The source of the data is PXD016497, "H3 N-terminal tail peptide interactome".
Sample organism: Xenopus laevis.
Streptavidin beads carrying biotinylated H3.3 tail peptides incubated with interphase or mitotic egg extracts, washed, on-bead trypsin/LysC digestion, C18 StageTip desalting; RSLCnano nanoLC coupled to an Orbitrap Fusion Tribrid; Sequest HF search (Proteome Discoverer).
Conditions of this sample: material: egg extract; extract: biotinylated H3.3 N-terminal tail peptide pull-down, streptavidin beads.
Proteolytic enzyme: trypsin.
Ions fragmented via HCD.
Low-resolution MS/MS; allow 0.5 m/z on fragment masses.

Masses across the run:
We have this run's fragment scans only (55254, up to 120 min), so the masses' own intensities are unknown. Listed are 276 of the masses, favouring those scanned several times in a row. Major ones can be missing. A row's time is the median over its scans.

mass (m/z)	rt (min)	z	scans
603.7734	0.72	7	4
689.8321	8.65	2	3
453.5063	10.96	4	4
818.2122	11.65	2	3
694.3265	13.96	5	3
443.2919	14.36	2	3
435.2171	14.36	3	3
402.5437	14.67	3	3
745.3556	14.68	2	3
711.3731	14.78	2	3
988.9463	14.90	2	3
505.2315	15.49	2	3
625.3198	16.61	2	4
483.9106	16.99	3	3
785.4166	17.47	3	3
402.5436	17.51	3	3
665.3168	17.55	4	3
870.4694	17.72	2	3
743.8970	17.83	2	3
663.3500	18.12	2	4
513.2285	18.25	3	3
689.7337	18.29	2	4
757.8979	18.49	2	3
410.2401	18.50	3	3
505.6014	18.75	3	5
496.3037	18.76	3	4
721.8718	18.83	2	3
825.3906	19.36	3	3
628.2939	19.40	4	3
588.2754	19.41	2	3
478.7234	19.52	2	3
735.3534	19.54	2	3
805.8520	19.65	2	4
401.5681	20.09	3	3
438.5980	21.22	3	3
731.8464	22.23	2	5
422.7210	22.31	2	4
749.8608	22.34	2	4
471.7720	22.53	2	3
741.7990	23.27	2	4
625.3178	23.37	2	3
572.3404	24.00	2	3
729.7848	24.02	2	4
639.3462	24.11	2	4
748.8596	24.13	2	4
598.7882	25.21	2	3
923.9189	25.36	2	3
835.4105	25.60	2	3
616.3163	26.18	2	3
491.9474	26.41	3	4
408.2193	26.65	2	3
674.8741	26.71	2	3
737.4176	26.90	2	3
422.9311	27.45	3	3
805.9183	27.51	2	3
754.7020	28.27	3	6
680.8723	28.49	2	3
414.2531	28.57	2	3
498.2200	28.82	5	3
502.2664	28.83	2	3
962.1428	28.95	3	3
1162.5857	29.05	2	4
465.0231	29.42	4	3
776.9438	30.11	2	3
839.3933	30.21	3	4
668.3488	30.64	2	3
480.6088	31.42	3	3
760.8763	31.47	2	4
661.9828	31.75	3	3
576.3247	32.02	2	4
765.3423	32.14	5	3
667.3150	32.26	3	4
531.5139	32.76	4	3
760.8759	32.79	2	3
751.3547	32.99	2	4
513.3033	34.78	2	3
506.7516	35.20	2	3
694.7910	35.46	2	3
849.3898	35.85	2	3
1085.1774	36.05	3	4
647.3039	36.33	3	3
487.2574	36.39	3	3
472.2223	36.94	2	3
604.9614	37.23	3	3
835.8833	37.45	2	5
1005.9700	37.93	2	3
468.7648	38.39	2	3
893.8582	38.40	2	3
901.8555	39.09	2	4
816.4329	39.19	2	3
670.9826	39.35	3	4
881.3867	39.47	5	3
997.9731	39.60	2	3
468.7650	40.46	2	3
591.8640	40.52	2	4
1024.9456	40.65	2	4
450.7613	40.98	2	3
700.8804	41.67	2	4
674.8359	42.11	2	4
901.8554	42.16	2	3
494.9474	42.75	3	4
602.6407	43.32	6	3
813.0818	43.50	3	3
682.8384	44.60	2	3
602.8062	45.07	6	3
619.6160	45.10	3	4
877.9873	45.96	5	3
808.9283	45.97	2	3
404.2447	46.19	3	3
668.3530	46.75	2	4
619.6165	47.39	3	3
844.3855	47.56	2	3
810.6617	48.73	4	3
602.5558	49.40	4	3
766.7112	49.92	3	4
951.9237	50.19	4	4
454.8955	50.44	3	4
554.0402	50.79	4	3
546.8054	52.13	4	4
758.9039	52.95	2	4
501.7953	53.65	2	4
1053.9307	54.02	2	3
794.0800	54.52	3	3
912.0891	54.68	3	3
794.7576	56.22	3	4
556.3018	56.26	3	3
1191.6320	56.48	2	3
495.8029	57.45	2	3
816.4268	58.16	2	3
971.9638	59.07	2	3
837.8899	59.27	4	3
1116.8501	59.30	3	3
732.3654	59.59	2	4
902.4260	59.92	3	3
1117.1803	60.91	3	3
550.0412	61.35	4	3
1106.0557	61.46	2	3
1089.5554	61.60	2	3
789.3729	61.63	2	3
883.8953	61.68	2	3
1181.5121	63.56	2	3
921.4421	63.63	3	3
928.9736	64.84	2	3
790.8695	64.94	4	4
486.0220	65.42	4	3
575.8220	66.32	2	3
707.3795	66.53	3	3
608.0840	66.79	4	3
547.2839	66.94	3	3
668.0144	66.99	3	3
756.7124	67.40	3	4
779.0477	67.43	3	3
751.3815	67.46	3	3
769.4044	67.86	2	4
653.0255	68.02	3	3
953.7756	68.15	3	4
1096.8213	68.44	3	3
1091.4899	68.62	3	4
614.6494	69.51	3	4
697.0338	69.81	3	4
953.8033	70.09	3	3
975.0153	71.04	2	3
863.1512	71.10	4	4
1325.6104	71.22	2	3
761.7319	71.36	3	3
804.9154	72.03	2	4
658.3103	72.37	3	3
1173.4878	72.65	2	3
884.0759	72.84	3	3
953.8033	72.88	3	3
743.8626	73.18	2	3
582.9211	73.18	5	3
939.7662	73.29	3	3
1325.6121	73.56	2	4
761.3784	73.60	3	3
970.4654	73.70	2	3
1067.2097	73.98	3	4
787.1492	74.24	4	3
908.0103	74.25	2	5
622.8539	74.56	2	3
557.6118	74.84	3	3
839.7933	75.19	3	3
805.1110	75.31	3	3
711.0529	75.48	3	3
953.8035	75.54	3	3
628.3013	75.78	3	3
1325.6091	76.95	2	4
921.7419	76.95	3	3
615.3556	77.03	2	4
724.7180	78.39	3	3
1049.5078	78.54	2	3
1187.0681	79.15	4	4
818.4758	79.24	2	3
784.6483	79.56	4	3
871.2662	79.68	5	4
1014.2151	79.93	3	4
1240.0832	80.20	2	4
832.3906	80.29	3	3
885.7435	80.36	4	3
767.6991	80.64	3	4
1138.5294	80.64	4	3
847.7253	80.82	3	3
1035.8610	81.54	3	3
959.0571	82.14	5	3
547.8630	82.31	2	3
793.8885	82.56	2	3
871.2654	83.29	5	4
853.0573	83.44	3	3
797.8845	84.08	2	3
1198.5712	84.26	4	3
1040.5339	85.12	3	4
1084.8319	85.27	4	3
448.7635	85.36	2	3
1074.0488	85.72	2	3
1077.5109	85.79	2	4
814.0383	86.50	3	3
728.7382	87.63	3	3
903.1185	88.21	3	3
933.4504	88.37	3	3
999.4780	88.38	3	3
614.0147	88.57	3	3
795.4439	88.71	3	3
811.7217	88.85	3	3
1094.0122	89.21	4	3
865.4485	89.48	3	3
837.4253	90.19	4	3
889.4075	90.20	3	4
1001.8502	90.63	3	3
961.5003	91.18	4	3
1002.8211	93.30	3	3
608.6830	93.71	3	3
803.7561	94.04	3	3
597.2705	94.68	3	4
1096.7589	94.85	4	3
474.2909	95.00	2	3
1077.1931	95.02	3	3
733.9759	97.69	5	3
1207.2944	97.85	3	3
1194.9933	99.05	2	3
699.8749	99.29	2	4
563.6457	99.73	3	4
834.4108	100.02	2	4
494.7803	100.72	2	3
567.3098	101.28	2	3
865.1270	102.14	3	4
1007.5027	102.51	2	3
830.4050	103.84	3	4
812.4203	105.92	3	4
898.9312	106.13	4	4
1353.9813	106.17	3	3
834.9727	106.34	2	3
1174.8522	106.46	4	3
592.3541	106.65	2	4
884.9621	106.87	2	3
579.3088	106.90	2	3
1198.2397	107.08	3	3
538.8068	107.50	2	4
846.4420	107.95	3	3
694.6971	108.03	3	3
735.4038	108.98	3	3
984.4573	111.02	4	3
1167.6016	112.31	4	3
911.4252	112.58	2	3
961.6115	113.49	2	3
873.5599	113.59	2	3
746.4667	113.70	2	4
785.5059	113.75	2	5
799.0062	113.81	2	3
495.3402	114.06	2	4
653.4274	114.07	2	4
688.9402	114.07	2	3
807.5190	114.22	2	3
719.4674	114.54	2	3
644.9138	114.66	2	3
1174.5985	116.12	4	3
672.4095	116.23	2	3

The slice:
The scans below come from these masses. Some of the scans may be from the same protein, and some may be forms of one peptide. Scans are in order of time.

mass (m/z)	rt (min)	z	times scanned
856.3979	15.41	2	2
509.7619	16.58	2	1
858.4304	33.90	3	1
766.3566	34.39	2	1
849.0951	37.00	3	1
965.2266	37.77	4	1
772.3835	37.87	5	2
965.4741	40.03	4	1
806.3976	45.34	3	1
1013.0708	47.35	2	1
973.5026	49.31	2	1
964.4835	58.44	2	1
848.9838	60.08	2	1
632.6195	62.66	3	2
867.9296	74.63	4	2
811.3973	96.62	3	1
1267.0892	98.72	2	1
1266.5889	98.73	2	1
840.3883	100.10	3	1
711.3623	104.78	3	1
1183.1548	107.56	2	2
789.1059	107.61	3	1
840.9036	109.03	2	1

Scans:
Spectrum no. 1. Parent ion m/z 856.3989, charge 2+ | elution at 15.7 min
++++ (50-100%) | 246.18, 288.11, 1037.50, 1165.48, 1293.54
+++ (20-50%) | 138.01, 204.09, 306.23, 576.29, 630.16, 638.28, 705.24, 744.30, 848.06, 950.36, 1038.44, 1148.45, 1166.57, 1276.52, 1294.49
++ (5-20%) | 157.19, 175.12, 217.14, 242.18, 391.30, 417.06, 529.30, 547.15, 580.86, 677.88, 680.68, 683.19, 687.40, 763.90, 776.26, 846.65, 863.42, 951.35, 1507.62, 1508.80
Peak identities: 175.12 = y1 +R | 246.18 = y2 +A | 576.29 = y5 +SQD | 705.24 = y6 +E | 776.26 = y7 +A | 863.42 = y8 +S | 950.36 = y9 +S | 1037.50 = y10 +S | 1165.48 = y11 +Q | 1293.54 = y12 +Q | 306.23 = b3 +FSA | 547.15 = b5 +LQ | 157.19 = y1-H2O | 687.40 = y6-H2O | 1148.45 = y11-NH3 | 1276.52 = y12-NH3 | 638.28 = y12-H2O++ | 217.14 = b2-H2O | 288.11 = b3-H2O | 529.30 = b5-H2O | 744.30 = b7-H2O | 391.30 = a4 | 951.35 = y9 isotope | 1038.44 = y10 isotope | 1166.57 = y11 isotope | 1294.49 = y12 isotope
Proposed sequence: FSALQQSSSAESQDAR
Posterior probability: 99%

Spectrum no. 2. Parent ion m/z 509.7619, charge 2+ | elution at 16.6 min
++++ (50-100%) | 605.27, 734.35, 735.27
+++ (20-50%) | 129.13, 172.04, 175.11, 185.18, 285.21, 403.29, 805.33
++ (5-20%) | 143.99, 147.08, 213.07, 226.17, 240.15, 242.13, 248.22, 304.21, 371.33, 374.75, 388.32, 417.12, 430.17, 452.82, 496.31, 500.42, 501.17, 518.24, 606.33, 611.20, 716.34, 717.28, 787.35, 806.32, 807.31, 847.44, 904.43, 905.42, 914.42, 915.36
Peak identities: 175.11 = y1 +R | 304.21 = y2 +E | 417.12 = y3 +L | 518.24 = y4 +T | 605.27 = y5 +S | 734.35 = y6 +E | 847.44 = y7 +I | 904.43 = y8 +G | 452.82 = y8++ | 172.04 = b2 +NG | 285.21 = b3 +I | 501.17 = b5 +ES | 500.42 = y4-H2O | 716.34 = y6-H2O | 143.99 = a2 | 606.33 = y5 isotope | 735.27 = y6 isotope | 905.42 = y8 isotope
Proposed sequence: NGIESTLER
Posterior probability: 99%

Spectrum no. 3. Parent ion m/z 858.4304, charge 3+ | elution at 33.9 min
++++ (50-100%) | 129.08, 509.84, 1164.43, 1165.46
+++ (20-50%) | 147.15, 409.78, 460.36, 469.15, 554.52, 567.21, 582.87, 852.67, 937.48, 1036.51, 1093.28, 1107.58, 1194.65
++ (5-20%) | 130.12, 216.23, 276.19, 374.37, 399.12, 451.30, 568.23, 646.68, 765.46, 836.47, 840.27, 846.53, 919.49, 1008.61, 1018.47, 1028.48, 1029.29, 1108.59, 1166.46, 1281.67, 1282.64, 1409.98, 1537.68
Peak identities: 147.15 = y1 +K | 276.19 = y2 +E | 1164.43 = y10 | 582.87 = y10++ | 646.68 = y11++ +K | 1537.68 = y14 +ASS | 399.12 = b3 +REI | 567.21 = b5 +PA | 765.46 = b7 +PT | 836.47 = b8 +A | 937.48 = b9 +T | 469.15 = b9++ | 1036.51 = b10 +V | 1107.58 = b11 +A | 554.52 = b11++ | 1194.65 = b12 +S | 1281.67 = b13 +S | 1028.48 = b20++ | 1093.28 = b21++ +E | 374.37 = b7-H2O++ | 919.49 = b9-H2O | 1018.47 = b10-H2O | 1008.61 = a10 | 129.08 = a1 or y1-H2O | 460.36 = b9-H2O++ or y12+++ | 852.67 = p-H2O+++ | 568.23 = b5 isotope | 1108.59 = b11 isotope | 1165.46 = y10 isotope | 1282.64 = b13 isotope
Proposed sequence: REIPAPTATVASSKPSMSEDELEK
Posterior probability: 99%

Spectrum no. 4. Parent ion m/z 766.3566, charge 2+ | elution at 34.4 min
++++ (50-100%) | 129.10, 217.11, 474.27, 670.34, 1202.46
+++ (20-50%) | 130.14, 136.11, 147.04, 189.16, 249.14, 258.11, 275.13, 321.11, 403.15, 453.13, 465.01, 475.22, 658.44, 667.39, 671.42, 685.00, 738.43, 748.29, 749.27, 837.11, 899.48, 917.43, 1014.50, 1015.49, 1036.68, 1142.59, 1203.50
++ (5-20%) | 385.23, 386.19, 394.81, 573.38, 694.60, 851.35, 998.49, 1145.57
Peak identities: 147.04 = y1 +K | 275.13 = y2 +Q | 403.15 = y3 +Q | 474.27 = y4 +A | 573.38 = y5 +V | 670.34 = y6 +P | 899.48 = y8 +DN | 1014.50 = y9 +D | 1145.57 = y10 +M | 1202.46 = y11 +G | 658.44 = y12++ +L | 217.11 = b2 +SE | 748.29 = b7 | 129.10 = y1-H2O | 258.11 = y2-NH3 | 385.23 = y3-H2O | 386.19 = y3-NH3 | 189.16 = a2 | 475.22 = y4 isotope | 671.42 = y6 isotope | 1203.50 = y11 isotope
Proposed sequence: SELGMDDNPVAQQK
Posterior probability: 99%

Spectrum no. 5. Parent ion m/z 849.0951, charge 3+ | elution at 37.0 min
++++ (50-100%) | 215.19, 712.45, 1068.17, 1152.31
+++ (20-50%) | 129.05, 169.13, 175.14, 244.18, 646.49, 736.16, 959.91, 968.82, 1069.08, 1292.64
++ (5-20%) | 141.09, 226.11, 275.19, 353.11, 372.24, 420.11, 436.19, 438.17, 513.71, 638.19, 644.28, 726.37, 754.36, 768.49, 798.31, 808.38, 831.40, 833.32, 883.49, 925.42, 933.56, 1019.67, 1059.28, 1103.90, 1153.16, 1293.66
Peak identities: 275.19 = y2 +KK | 1292.64 = y11 | 754.36 = y13++ +SK | 798.31 = y14++ +S | 833.32 = y15++ +A | 968.82 = y18++ +ATV | 1019.67 = y19++ +T | 1068.17 = y20++ +P | 712.45 = y20+++ | 1103.90 = y21++ +A | 736.16 = y21+++ | 1152.31 = y22++ +P | 768.49 = y22+++ | 129.05 = y1-H2O | 215.19 = a2 | 646.49 = y5 or y18+++ | 933.56 = y17++ or b10-H2O | 1293.66 = y11 isotope
Proposed sequence: EIPAPTATVASSKPSMSEDELEKK
Posterior probability: 99%

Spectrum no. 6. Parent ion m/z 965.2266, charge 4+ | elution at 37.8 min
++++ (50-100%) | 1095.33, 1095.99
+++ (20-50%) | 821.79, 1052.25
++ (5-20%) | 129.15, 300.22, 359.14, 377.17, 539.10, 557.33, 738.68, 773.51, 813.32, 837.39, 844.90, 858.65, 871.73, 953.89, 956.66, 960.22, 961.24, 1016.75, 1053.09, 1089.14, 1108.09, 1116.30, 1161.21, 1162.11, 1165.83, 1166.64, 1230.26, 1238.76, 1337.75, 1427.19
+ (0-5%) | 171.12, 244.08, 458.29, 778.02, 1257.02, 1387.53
Peak identities: 773.51 = y14++ | 1016.75 = y19++ | 1052.25 = y20++ +A | 1116.30 = y21++ +Q | 1165.83 = y22++ +V | 1230.26 = y23++ +E | 1337.75 = y26++ +GSA | 1387.53 = y27++ +V | 1095.33 = y32+++ | 1161.21 = y34+++ +PT | 377.17 = b4 | 129.15 = y1-H2O | 171.12 = b2-H2O | 359.14 = b4-H2O | 557.33 = b6-H2O | 1166.64 = b12-H2O
Proposed sequence: TSSTPTPPQSTVGSAEVQANGESVHHVTVVVRPDDGSK
Posterior probability: 90%

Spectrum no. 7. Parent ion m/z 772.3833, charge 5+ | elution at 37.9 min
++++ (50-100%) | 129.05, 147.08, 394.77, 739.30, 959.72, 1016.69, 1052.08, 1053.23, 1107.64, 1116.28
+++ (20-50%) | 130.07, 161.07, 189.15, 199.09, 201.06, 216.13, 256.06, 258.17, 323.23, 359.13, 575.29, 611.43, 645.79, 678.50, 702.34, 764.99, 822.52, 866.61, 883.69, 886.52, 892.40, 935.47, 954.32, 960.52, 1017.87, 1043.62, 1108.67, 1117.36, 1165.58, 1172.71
The same neutral mass as scan 6, in a different charge state and at about the same time. Recurring here: that scan's y19++, y20++, y21++ and y22++.
Peak identities: 147.08 = y1 +K | 1172.71 = y11 | 866.61 = y16++ | 959.72 = y18++ +GE | 1016.69 = y19++ +N | 678.50 = y19+++ | 1052.08 = y20++ +A | 1116.28 = y21++ +Q | 1165.58 = y22++ +V | 892.40 = y26+++ | 189.15 = b2 +TS | 575.29 = b6 | 1107.64 = b23++ | 129.05 = y1-H2O | 216.13 = y2-H2O | 954.32 = y9-H2O | 258.17 = b3-H2O | 359.13 = b4-H2O | 161.07 = a2 | 886.52 = y26-H2O+++ or y26-NH3+++
Proposed sequence: TSSTPTPPQSTVGSAEVQANGESVHHVTVVVRPDDGSK
Posterior probability: 90%

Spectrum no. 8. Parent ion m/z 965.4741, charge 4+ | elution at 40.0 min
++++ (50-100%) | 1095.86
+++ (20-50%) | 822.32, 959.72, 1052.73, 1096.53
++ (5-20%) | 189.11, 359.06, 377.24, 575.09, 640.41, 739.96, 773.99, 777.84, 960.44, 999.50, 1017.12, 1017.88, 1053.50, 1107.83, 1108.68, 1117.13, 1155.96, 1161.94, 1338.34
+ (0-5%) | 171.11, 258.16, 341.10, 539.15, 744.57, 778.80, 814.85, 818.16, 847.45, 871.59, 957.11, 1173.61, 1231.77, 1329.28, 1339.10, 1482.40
Peak identities: 959.72 = y18++ | 1017.12 = y19++ +N[+0.9840] | 1052.73 = y20++ +A | 777.84 = y22+++ +VQ | 1338.34 = y26++ | 1095.86 = y32+++ | 1161.94 = y34+++ +PT | 189.11 = b2 +TS | 377.24 = b4 +ST | 575.09 = b6 +PT | 1329.28 = y26-H2O++ | 171.11 = b2-H2O | 258.16 = b3-H2O | 359.06 = b4-H2O
Proposed sequence: TSSTPTPPQSTVGSAEVQAN[+0.9840]GESVHHVTVVVRPDDGSK
Posterior probability: 40%
Next best: something unlisted - 60%

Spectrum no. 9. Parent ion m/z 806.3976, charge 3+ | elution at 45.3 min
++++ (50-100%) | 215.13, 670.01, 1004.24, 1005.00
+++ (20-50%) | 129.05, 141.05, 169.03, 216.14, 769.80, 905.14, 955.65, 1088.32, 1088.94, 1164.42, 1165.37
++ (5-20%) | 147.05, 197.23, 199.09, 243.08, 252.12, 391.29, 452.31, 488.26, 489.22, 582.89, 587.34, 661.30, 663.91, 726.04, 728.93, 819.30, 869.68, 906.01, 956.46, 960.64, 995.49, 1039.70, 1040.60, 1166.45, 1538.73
Against scan 5, the neutral mass is about 128.09 Da lighter. Shifted by that mass, divided by the ion's charge: that scan's y2 to 147.05 (y1 here), y11 to 1164.42 (y10 here), y18++ to 905.14 (y17++ here), y19++ to 955.65 (y18++ here), y20++ to 1004.24 (y19++ here).
Peak identities: 147.05 = y1 +K | 1164.42 = y10 | 582.89 = y10++ | 769.80 = y14++ | 869.68 = y16++ +TV | 905.14 = y17++ +A | 955.65 = y18++ +T | 1004.24 = y19++ +P | 670.01 = y19+++ | 1039.70 = y20++ +A | 1088.32 = y21++ +P | 726.04 = y21+++ | 243.08 = b2 +EI | 391.29 = b8++ | 129.05 = y1-H2O | 215.13 = a2 | 819.30 = y15++ or b17-H2O++ | 1165.37 = y10 isotope
Proposed sequence: EIPAPTATVASSKPSMSEDELEK
Posterior probability: 90%

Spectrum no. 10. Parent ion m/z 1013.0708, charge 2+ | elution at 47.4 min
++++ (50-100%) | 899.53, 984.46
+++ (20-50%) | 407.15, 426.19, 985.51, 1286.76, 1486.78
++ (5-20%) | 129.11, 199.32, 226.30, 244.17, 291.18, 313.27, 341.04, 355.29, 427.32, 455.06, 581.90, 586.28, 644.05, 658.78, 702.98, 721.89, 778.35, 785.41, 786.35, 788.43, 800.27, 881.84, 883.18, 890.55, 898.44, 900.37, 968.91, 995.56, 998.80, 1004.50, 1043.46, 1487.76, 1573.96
Peak identities: 1043.46 = y9 | 1286.76 = y11 +NE | 644.05 = y11++ | 1486.78 = y13 +SL | 355.29 = b3 +IIQ | 426.19 = b4 +A | 129.11 = y1-H2O | 199.32 = a2 | 427.32 = b4 isotope | 1487.76 = y13 isotope
Proposed sequence: IIQAISLNENVQLNKAEK
Posterior probability: 90%

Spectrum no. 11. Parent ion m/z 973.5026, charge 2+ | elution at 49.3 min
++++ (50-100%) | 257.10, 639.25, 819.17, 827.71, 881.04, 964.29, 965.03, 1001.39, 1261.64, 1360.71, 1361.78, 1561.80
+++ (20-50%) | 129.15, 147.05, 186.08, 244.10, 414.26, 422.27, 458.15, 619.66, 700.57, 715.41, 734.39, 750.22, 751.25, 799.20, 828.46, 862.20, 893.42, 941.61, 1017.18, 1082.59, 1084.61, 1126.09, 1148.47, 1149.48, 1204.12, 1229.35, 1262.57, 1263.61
Peak identities: 147.05 = y1 +K | 751.25 = y7 | 1001.39 = y9 +HI | 1148.47 = y10 +F | 1261.64 = y11 +L | 1360.71 = y12 +V | 881.04 = y16++ | 186.08 = b2 +GQ | 257.10 = b3 +A | 1082.59 = b10 | 129.15 = y1-H2O | 964.29 = p-H2O++ | 1149.48 = y10 isotope | 1262.57 = y11 isotope
Proposed sequence: GQAESIVLFHIQSTSNSK
Posterior probability: 99%

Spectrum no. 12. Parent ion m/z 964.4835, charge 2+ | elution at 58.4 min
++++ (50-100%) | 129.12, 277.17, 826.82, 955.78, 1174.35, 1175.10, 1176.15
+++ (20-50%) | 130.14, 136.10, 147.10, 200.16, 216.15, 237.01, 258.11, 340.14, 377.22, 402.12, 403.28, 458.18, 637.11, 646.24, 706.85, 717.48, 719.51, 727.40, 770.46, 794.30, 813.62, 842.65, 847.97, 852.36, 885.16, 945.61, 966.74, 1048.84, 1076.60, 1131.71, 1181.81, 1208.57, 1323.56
Peak identities: 147.10 = y1 +K | 377.22 = y3 +TE | 852.36 = y7 | 1208.57 = y10 +QDI | 1323.56 = y11 +D | 277.17 = b2 +EF | 1076.60 = b9 | 646.24 = b11++ +NT | 129.12 = y1-H2O | 826.82 = y14++ or b14++ | 955.78 = p-H2O++
Proposed sequence: EFLSKDQDINTFITEK
Posterior probability: 99%

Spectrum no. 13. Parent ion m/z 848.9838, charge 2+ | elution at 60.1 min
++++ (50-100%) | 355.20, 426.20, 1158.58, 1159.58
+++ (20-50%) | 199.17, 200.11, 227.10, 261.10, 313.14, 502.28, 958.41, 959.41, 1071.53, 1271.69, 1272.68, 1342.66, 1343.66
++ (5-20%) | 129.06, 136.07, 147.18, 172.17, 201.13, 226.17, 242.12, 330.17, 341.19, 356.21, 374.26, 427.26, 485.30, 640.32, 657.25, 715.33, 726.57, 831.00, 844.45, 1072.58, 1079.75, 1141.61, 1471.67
Relative to scan 10, the neutral mass is about 328.17 Da lighter. Recurring here: that scan's b3 and b4. Moved by the same mass: that scan's y9 to 715.33 (y6 here), y11 to 958.41 (y8 here), y13 to 1158.58 (y10 here).
Peak identities: 147.18 = y1 +K | 261.10 = y2 +N | 374.26 = y3 +L | 502.28 = y4 +Q | 715.33 = y6 +NV | 844.45 = y7 +E | 958.41 = y8 +N | 1071.53 = y9 +L | 1158.58 = y10 +S | 1271.69 = y11 +I | 1342.66 = y12 +A | 227.10 = b2 +II | 355.20 = b3 +Q | 426.20 = b4 +A | 129.06 = y1-H2O | 485.30 = y4-NH3 | 1141.61 = y10-NH3 | 199.17 = a2 | 427.26 = b4 isotope | 959.41 = y8 isotope | 1072.58 = y9 isotope | 1159.58 = y10 isotope | 1343.66 = y12 isotope
Proposed sequence: IIQAISLNENVQLNK
Posterior probability: 99%

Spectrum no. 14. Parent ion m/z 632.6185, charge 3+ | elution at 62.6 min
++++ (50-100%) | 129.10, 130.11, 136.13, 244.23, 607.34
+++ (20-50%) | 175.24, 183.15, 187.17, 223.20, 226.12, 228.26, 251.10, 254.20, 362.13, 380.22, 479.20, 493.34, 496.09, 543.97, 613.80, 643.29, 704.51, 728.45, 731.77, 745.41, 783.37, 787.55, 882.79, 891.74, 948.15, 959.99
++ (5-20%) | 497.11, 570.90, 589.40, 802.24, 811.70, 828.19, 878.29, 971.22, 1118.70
Peak identities: 175.24 = y1 +R | 570.90 = y16+++ | 187.17 = b2 +EG | 948.15 = b9 | 745.41 = y7-NH3
Proposed sequence: EGADDDDVMSVGSRSSLR
Posterior probability: 45%
Next best: something unlisted - 55%

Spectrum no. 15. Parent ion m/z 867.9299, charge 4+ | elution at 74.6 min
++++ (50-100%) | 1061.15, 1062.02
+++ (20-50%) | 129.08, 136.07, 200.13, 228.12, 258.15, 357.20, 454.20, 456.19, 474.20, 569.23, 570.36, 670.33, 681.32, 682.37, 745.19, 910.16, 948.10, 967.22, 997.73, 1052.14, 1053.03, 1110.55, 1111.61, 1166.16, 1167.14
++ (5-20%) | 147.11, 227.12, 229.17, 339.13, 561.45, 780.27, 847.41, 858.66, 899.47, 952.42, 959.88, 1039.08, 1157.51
Relative to scan 4, the neutral mass is about 1936.99 Da heavier. The peaks in common include scan 4's y1, y4 and y6.
Peak identities: 147.11 = y1 +K | 474.20 = y4 +AQQ | 670.33 = y6 +PV | 948.10 = y17++ | 1061.15 = y19++ +PE | 1110.55 = y20++ +V | 357.20 = b3 +VEQ | 456.19 = b4 +V | 569.23 = b5 +L | 561.45 = b10++ | 129.08 = y1-H2O | 258.15 = y2-NH3 | 1052.14 = y19-H2O++ | 339.13 = b3-H2O | 899.47 = y8 or y16++
Proposed sequence: VEQVLPVEQVQVPEPEHSELGMDDNPVAQQK
Posterior probability: 90%

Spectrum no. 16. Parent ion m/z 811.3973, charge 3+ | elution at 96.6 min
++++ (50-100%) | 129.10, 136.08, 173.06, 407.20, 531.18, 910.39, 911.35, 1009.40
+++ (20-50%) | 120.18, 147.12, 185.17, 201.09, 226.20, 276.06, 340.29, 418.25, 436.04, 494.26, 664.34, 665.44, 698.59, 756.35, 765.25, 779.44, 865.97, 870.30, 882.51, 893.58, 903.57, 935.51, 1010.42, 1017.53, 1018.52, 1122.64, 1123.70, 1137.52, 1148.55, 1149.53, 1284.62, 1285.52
Peak identities: 147.12 = y1 +K | 407.20 = y3 +PY | 494.26 = y4 +S | 664.34 = y6 +GL | 779.44 = y7 +D | 910.39 = y8 +M | 1009.40 = y9 +V | 1137.52 = y10 +Q | 1284.62 = y11 +F | 226.20 = b2 +KP | 531.18 = b5 +SFA | 756.35 = b7 +PQ | 870.30 = b8 +N | 436.04 = b8++ | 1017.53 = b9 +F | 1148.55 = b10 +M | 129.10 = y1-H2O | 120.18 = imm. F | 136.08 = imm. Y | 911.35 = y8 isotope | 1010.42 = y9 isotope | 1018.52 = b9 isotope | 1149.53 = b10 isotope | 1285.52 = y11 isotope
Proposed sequence: KPSFAPQNFMFQVMDGLSPYK
Posterior probability: 99%

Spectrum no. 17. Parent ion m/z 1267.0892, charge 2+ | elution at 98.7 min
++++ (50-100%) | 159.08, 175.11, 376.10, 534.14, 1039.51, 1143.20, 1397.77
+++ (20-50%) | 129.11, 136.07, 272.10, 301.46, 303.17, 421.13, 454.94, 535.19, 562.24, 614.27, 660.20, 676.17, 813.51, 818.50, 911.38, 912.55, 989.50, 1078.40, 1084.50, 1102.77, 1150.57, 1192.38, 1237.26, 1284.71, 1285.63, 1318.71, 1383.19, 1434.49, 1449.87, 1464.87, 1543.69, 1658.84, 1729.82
Peak identities: 175.11 = y1 +R | 421.13 = y3 +FV | 911.38 = y8 | 1039.51 = y9 +Q | 1397.77 = y12 +N[+0.9840]DQ | 1658.84 = y14 +NF | 1729.82 = y15 +A | 376.10 = b3 +IFD | 562.24 = b4 +W | 989.50 = b8 | 159.08 = imm. W
Proposed sequence: IFDWIEANFN[+0.9840]DQQTSSNTFVR
Posterior probability: 40%
Next best: IFDWIEANFNDQ[+0.9840]QTSSNTFVR - 30%; IFDWIEAN[+0.9840]FNDQQTSSNTFVR - 20%
The site of the modification is ambiguous.

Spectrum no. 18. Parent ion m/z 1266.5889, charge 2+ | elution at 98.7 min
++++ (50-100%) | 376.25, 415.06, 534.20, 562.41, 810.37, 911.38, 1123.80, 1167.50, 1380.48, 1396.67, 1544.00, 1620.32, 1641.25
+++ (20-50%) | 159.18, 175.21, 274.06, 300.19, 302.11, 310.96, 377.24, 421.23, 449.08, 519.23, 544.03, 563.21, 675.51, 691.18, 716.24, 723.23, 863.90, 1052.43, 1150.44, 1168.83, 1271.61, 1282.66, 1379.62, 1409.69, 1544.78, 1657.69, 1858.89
Peak identities: 175.21 = y1 +R | 274.06 = y2 +V | 421.23 = y3 +F | 723.23 = y6 +SNT | 810.37 = y7 +S | 911.38 = y8 +T | 1167.50 = y10 +QQ | 1282.66 = y11 +D | 1396.67 = y12 +N | 1657.69 = y14 +NF | 376.25 = b3 +IFD | 562.41 = b4 +W | 675.51 = b5 +I | 159.18 = imm. W
Proposed sequence: IFDWIEANFNDQQTSSNTFVR
Posterior probability: 99%

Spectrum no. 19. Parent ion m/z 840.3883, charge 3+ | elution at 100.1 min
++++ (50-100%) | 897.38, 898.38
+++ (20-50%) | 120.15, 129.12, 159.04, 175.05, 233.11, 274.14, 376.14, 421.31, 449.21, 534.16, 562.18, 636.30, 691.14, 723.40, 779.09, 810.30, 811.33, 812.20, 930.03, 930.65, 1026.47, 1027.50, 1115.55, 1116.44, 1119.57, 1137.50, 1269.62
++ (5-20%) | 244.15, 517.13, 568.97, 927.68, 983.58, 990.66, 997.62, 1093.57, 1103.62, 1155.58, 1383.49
Peak identities: 175.05 = y1 +R | 274.14 = y2 +V | 421.31 = y3 +F | 636.30 = y5 +NT | 723.40 = y6 +S | 810.30 = y7 +S | 897.38 = y8 +S | 449.21 = y8++ | 1026.47 = y9 +E | 1269.62 = y11 +DQ | 1383.49 = y12 +N | 376.14 = b3 +IFD | 562.18 = b4 +W | 1137.50 = y10-NH3 | 1119.57 = b9-NH3 | 990.66 = b17-H2O++ | 233.11 = a2 | 534.16 = a4 | 568.97 = y10-H2O++ or b9++ | 120.15 = imm. F | 159.04 = imm. W | 898.38 = y8 isotope | 1027.50 = y9 isotope
Proposed sequence: IFDWIEANFNDQESSSNTFVR
Posterior probability: 99%

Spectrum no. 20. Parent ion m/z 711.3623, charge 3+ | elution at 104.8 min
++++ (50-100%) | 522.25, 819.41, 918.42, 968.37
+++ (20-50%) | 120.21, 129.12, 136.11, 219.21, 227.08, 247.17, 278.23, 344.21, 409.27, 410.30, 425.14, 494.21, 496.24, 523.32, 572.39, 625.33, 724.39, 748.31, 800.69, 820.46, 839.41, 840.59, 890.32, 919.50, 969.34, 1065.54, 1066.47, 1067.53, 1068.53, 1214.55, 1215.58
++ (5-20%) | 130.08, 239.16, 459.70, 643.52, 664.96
Peak identities: 278.23 = y2 +MK | 425.14 = y3 +F | 496.24 = y4 +A | 625.33 = y5 +E | 724.39 = y6 +V | 839.41 = y7 +D | 968.37 = y8 +E | 1067.53 = y9 +V | 1214.55 = y10 +F | 239.16 = b2 +TH | 409.27 = b4 +LG | 522.25 = b5 +I | 748.31 = b7 +PE | 819.41 = b8 +A | 410.30 = b8++ | 918.42 = b9 +V | 459.70 = b9++ | 1065.54 = b10 +F | 129.12 = y1-H2O | 523.32 = b5 isotope | 820.46 = b8 isotope | 840.59 = y7 isotope | 919.50 = b9 isotope | 969.34 = y8 isotope | 1068.53 = y9 isotope | 1215.58 = y10 isotope
Proposed sequence: THLGIPEAVFVEDVEAFMK
Posterior probability: 99%

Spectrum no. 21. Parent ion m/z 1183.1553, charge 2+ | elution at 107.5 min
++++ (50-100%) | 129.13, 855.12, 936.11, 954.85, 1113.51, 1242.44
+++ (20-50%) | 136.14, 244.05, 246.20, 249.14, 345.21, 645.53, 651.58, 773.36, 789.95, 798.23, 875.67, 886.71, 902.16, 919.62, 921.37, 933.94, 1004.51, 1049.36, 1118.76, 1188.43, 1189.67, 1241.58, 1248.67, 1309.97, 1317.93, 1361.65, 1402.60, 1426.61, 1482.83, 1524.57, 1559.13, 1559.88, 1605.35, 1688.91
Peak identities: 246.20 = y2 +VK | 345.21 = y3 +V | 1004.51 = y9 | 1188.43 = y11 +AL | 1559.13 = y14 +ELQ | 1049.36 = b9 | 1248.67 = b11 +QA | 1361.65 = b12 +L | 1524.57 = b13 +Y | 855.12 = b15++ +AL | 129.13 = y1-H2O | 249.14 = a2
Proposed sequence: YLSDEAKELQALYALQALVVK
Posterior probability: 99%

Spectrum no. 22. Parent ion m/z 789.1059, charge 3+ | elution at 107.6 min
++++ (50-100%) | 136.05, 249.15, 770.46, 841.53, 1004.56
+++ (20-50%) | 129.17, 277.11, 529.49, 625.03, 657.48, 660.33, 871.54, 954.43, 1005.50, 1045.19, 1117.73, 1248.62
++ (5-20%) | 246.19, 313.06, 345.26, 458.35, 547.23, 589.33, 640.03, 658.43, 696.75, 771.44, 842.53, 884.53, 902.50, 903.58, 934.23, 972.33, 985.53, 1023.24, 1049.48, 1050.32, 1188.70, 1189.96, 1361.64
Same neutral mass as scan 21, in a different charge state and at about the same time. Shared peaks include that scan's b9, b11, b12, y2, y3, y9 and y11.
Peak identities: 246.19 = y2 +VK | 345.26 = y3 +V | 458.35 = y4 +L | 529.49 = y5 +A | 657.48 = y6 +Q | 770.46 = y7 +L | 841.53 = y8 +A | 1004.56 = y9 +Y | 1117.73 = y10 +L | 1188.70 = y11 +A | 1045.19 = y19++ | 277.11 = b2 +YL | 1049.48 = b9 | 589.33 = b10++ +Q | 1248.62 = b11 +A | 625.03 = b11++ | 1361.64 = b12 +L | 954.43 = b17++ | 129.17 = y1-H2O | 249.15 = a2 | 136.05 = imm. Y | 771.44 = y7 isotope | 842.53 = y8 isotope | 1005.50 = y9 isotope | 1050.32 = b9 isotope
Proposed sequence: YLSDEAKELQALYALQALVVK
Posterior probability: 99%

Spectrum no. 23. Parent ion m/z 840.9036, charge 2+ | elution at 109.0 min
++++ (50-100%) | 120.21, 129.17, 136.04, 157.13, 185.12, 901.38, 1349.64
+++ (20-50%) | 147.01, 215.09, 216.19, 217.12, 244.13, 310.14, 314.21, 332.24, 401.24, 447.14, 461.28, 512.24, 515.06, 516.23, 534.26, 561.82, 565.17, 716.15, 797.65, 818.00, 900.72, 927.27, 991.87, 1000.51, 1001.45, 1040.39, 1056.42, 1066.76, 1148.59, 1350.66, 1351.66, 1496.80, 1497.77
Peak identities: 147.01 = y1 +K | 310.14 = y2 +Y | 512.24 = y4 +AM | 901.38 = y7 +FLE | 1000.51 = y8 +V | 1349.64 = y11 +SDF | 1496.80 = y12 +F | 797.65 = y13++ +P | 185.12 = b2 +SP | 332.24 = b3 +F | 534.26 = b5 +SD | 927.27 = b8 +FVF | 1040.39 = b9 +L | 129.17 = y1-H2O | 314.21 = b3-H2O | 401.24 = b4-H2O | 516.23 = b5-H2O | 157.13 = a2 | 120.21 = imm. F | 136.04 = imm. Y | 1001.45 = y8 isotope | 1350.66 = y11 isotope | 1497.77 = y12 isotope
Proposed sequence: SPFSDFVFLEAMYK
Posterior probability: 99%

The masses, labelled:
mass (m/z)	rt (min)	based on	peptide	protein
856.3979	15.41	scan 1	FSALQQSSSAESQDAR	eif4g1.L
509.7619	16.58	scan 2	NGIESTLER	eif4g1.L
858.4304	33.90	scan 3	REIPAPTATVASSKPSMSEDELEK	eif4g1.L
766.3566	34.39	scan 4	SELGMDDNPVAQQK	dlgap5.L
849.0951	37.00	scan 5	EIPAPTATVASSKPSMSEDELEKK	eif4g1.L
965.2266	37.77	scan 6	TSSTPTPPQSTVGSAEVQANGESVHHVTVVVRPDDGSK	a variant or close relative of eif4g1.L
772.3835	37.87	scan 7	TSSTPTPPQSTVGSAEVQANGESVHHVTVVVRPDDGSK	a variant or close relative of eif4g1.L
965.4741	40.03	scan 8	TSSTPTPPQSTVGSAEVQAN[+0.9840]GESVHHVTVVVRPDDGSK (only a guess)	a variant or close relative of eif4g1.L, if the peptide is right
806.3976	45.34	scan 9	EIPAPTATVASSKPSMSEDELEK	eif4g1.L
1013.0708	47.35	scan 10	IIQAISLNENVQLNKAEK	eif4g1.L
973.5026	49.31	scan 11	GQAESIVLFHIQSTSNSK	Bcl9
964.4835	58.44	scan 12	EFLSKDQDINTFITEK	eif4g1.L
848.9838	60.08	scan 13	IIQAISLNENVQLNK	eif4g1.L
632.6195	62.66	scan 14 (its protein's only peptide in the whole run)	EGADDDDVMSVGSRSSLR (only a guess)	Leucine-rich repeat flightless-interacting protein 1 isoform X8 (A0A8J0TUV3), if the peptide is right (rests on one peptide)
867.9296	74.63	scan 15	VEQVLPVEQVQVPEPEHSELGMDDNPVAQQK	dlgap5.L
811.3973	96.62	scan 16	KPSFAPQNFMFQVMDGLSPYK	dlgap5.L
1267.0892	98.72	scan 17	IFDWIEANFN[+0.9840]DQQTSSNTFVR (site uncertain)	a variant or close relative of eif4g1.L
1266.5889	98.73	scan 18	IFDWIEANFNDQQTSSNTFVR	a variant or close relative of eif4g1.L
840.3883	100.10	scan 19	IFDWIEANFNDQESSSNTFVR	eif4g1.L
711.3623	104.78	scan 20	THLGIPEAVFVEDVEAFMK	Prefoldin subunit 3 (A0A974H786)
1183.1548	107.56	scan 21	YLSDEAKELQALYALQALVVK	eif4g1.L
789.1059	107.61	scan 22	YLSDEAKELQALYALQALVVK	eif4g1.L
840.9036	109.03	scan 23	SPFSDFVFLEAMYK	ndufa10.S

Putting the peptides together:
- Scans 1, 2, 3, 5, 6, 7, 9, 10, 12, 13, 17, 18, 19, 21 and 22: 12 peptides of Eukaryotic Translation initiation factor 4 gamma 1 isoform X1 (eif4g1.L, A0A8J0V8H5) or of its close relatives. Scan 8 may belong here too.
- Scans 4, 15 and 16: 3 peptides of Uncharacterized protein LOC735156 isoform X1 (dlgap5.L, A0A8J1LF02). These scans cover residues 293-313, 370-383 and 521-551 of its 1599 residues.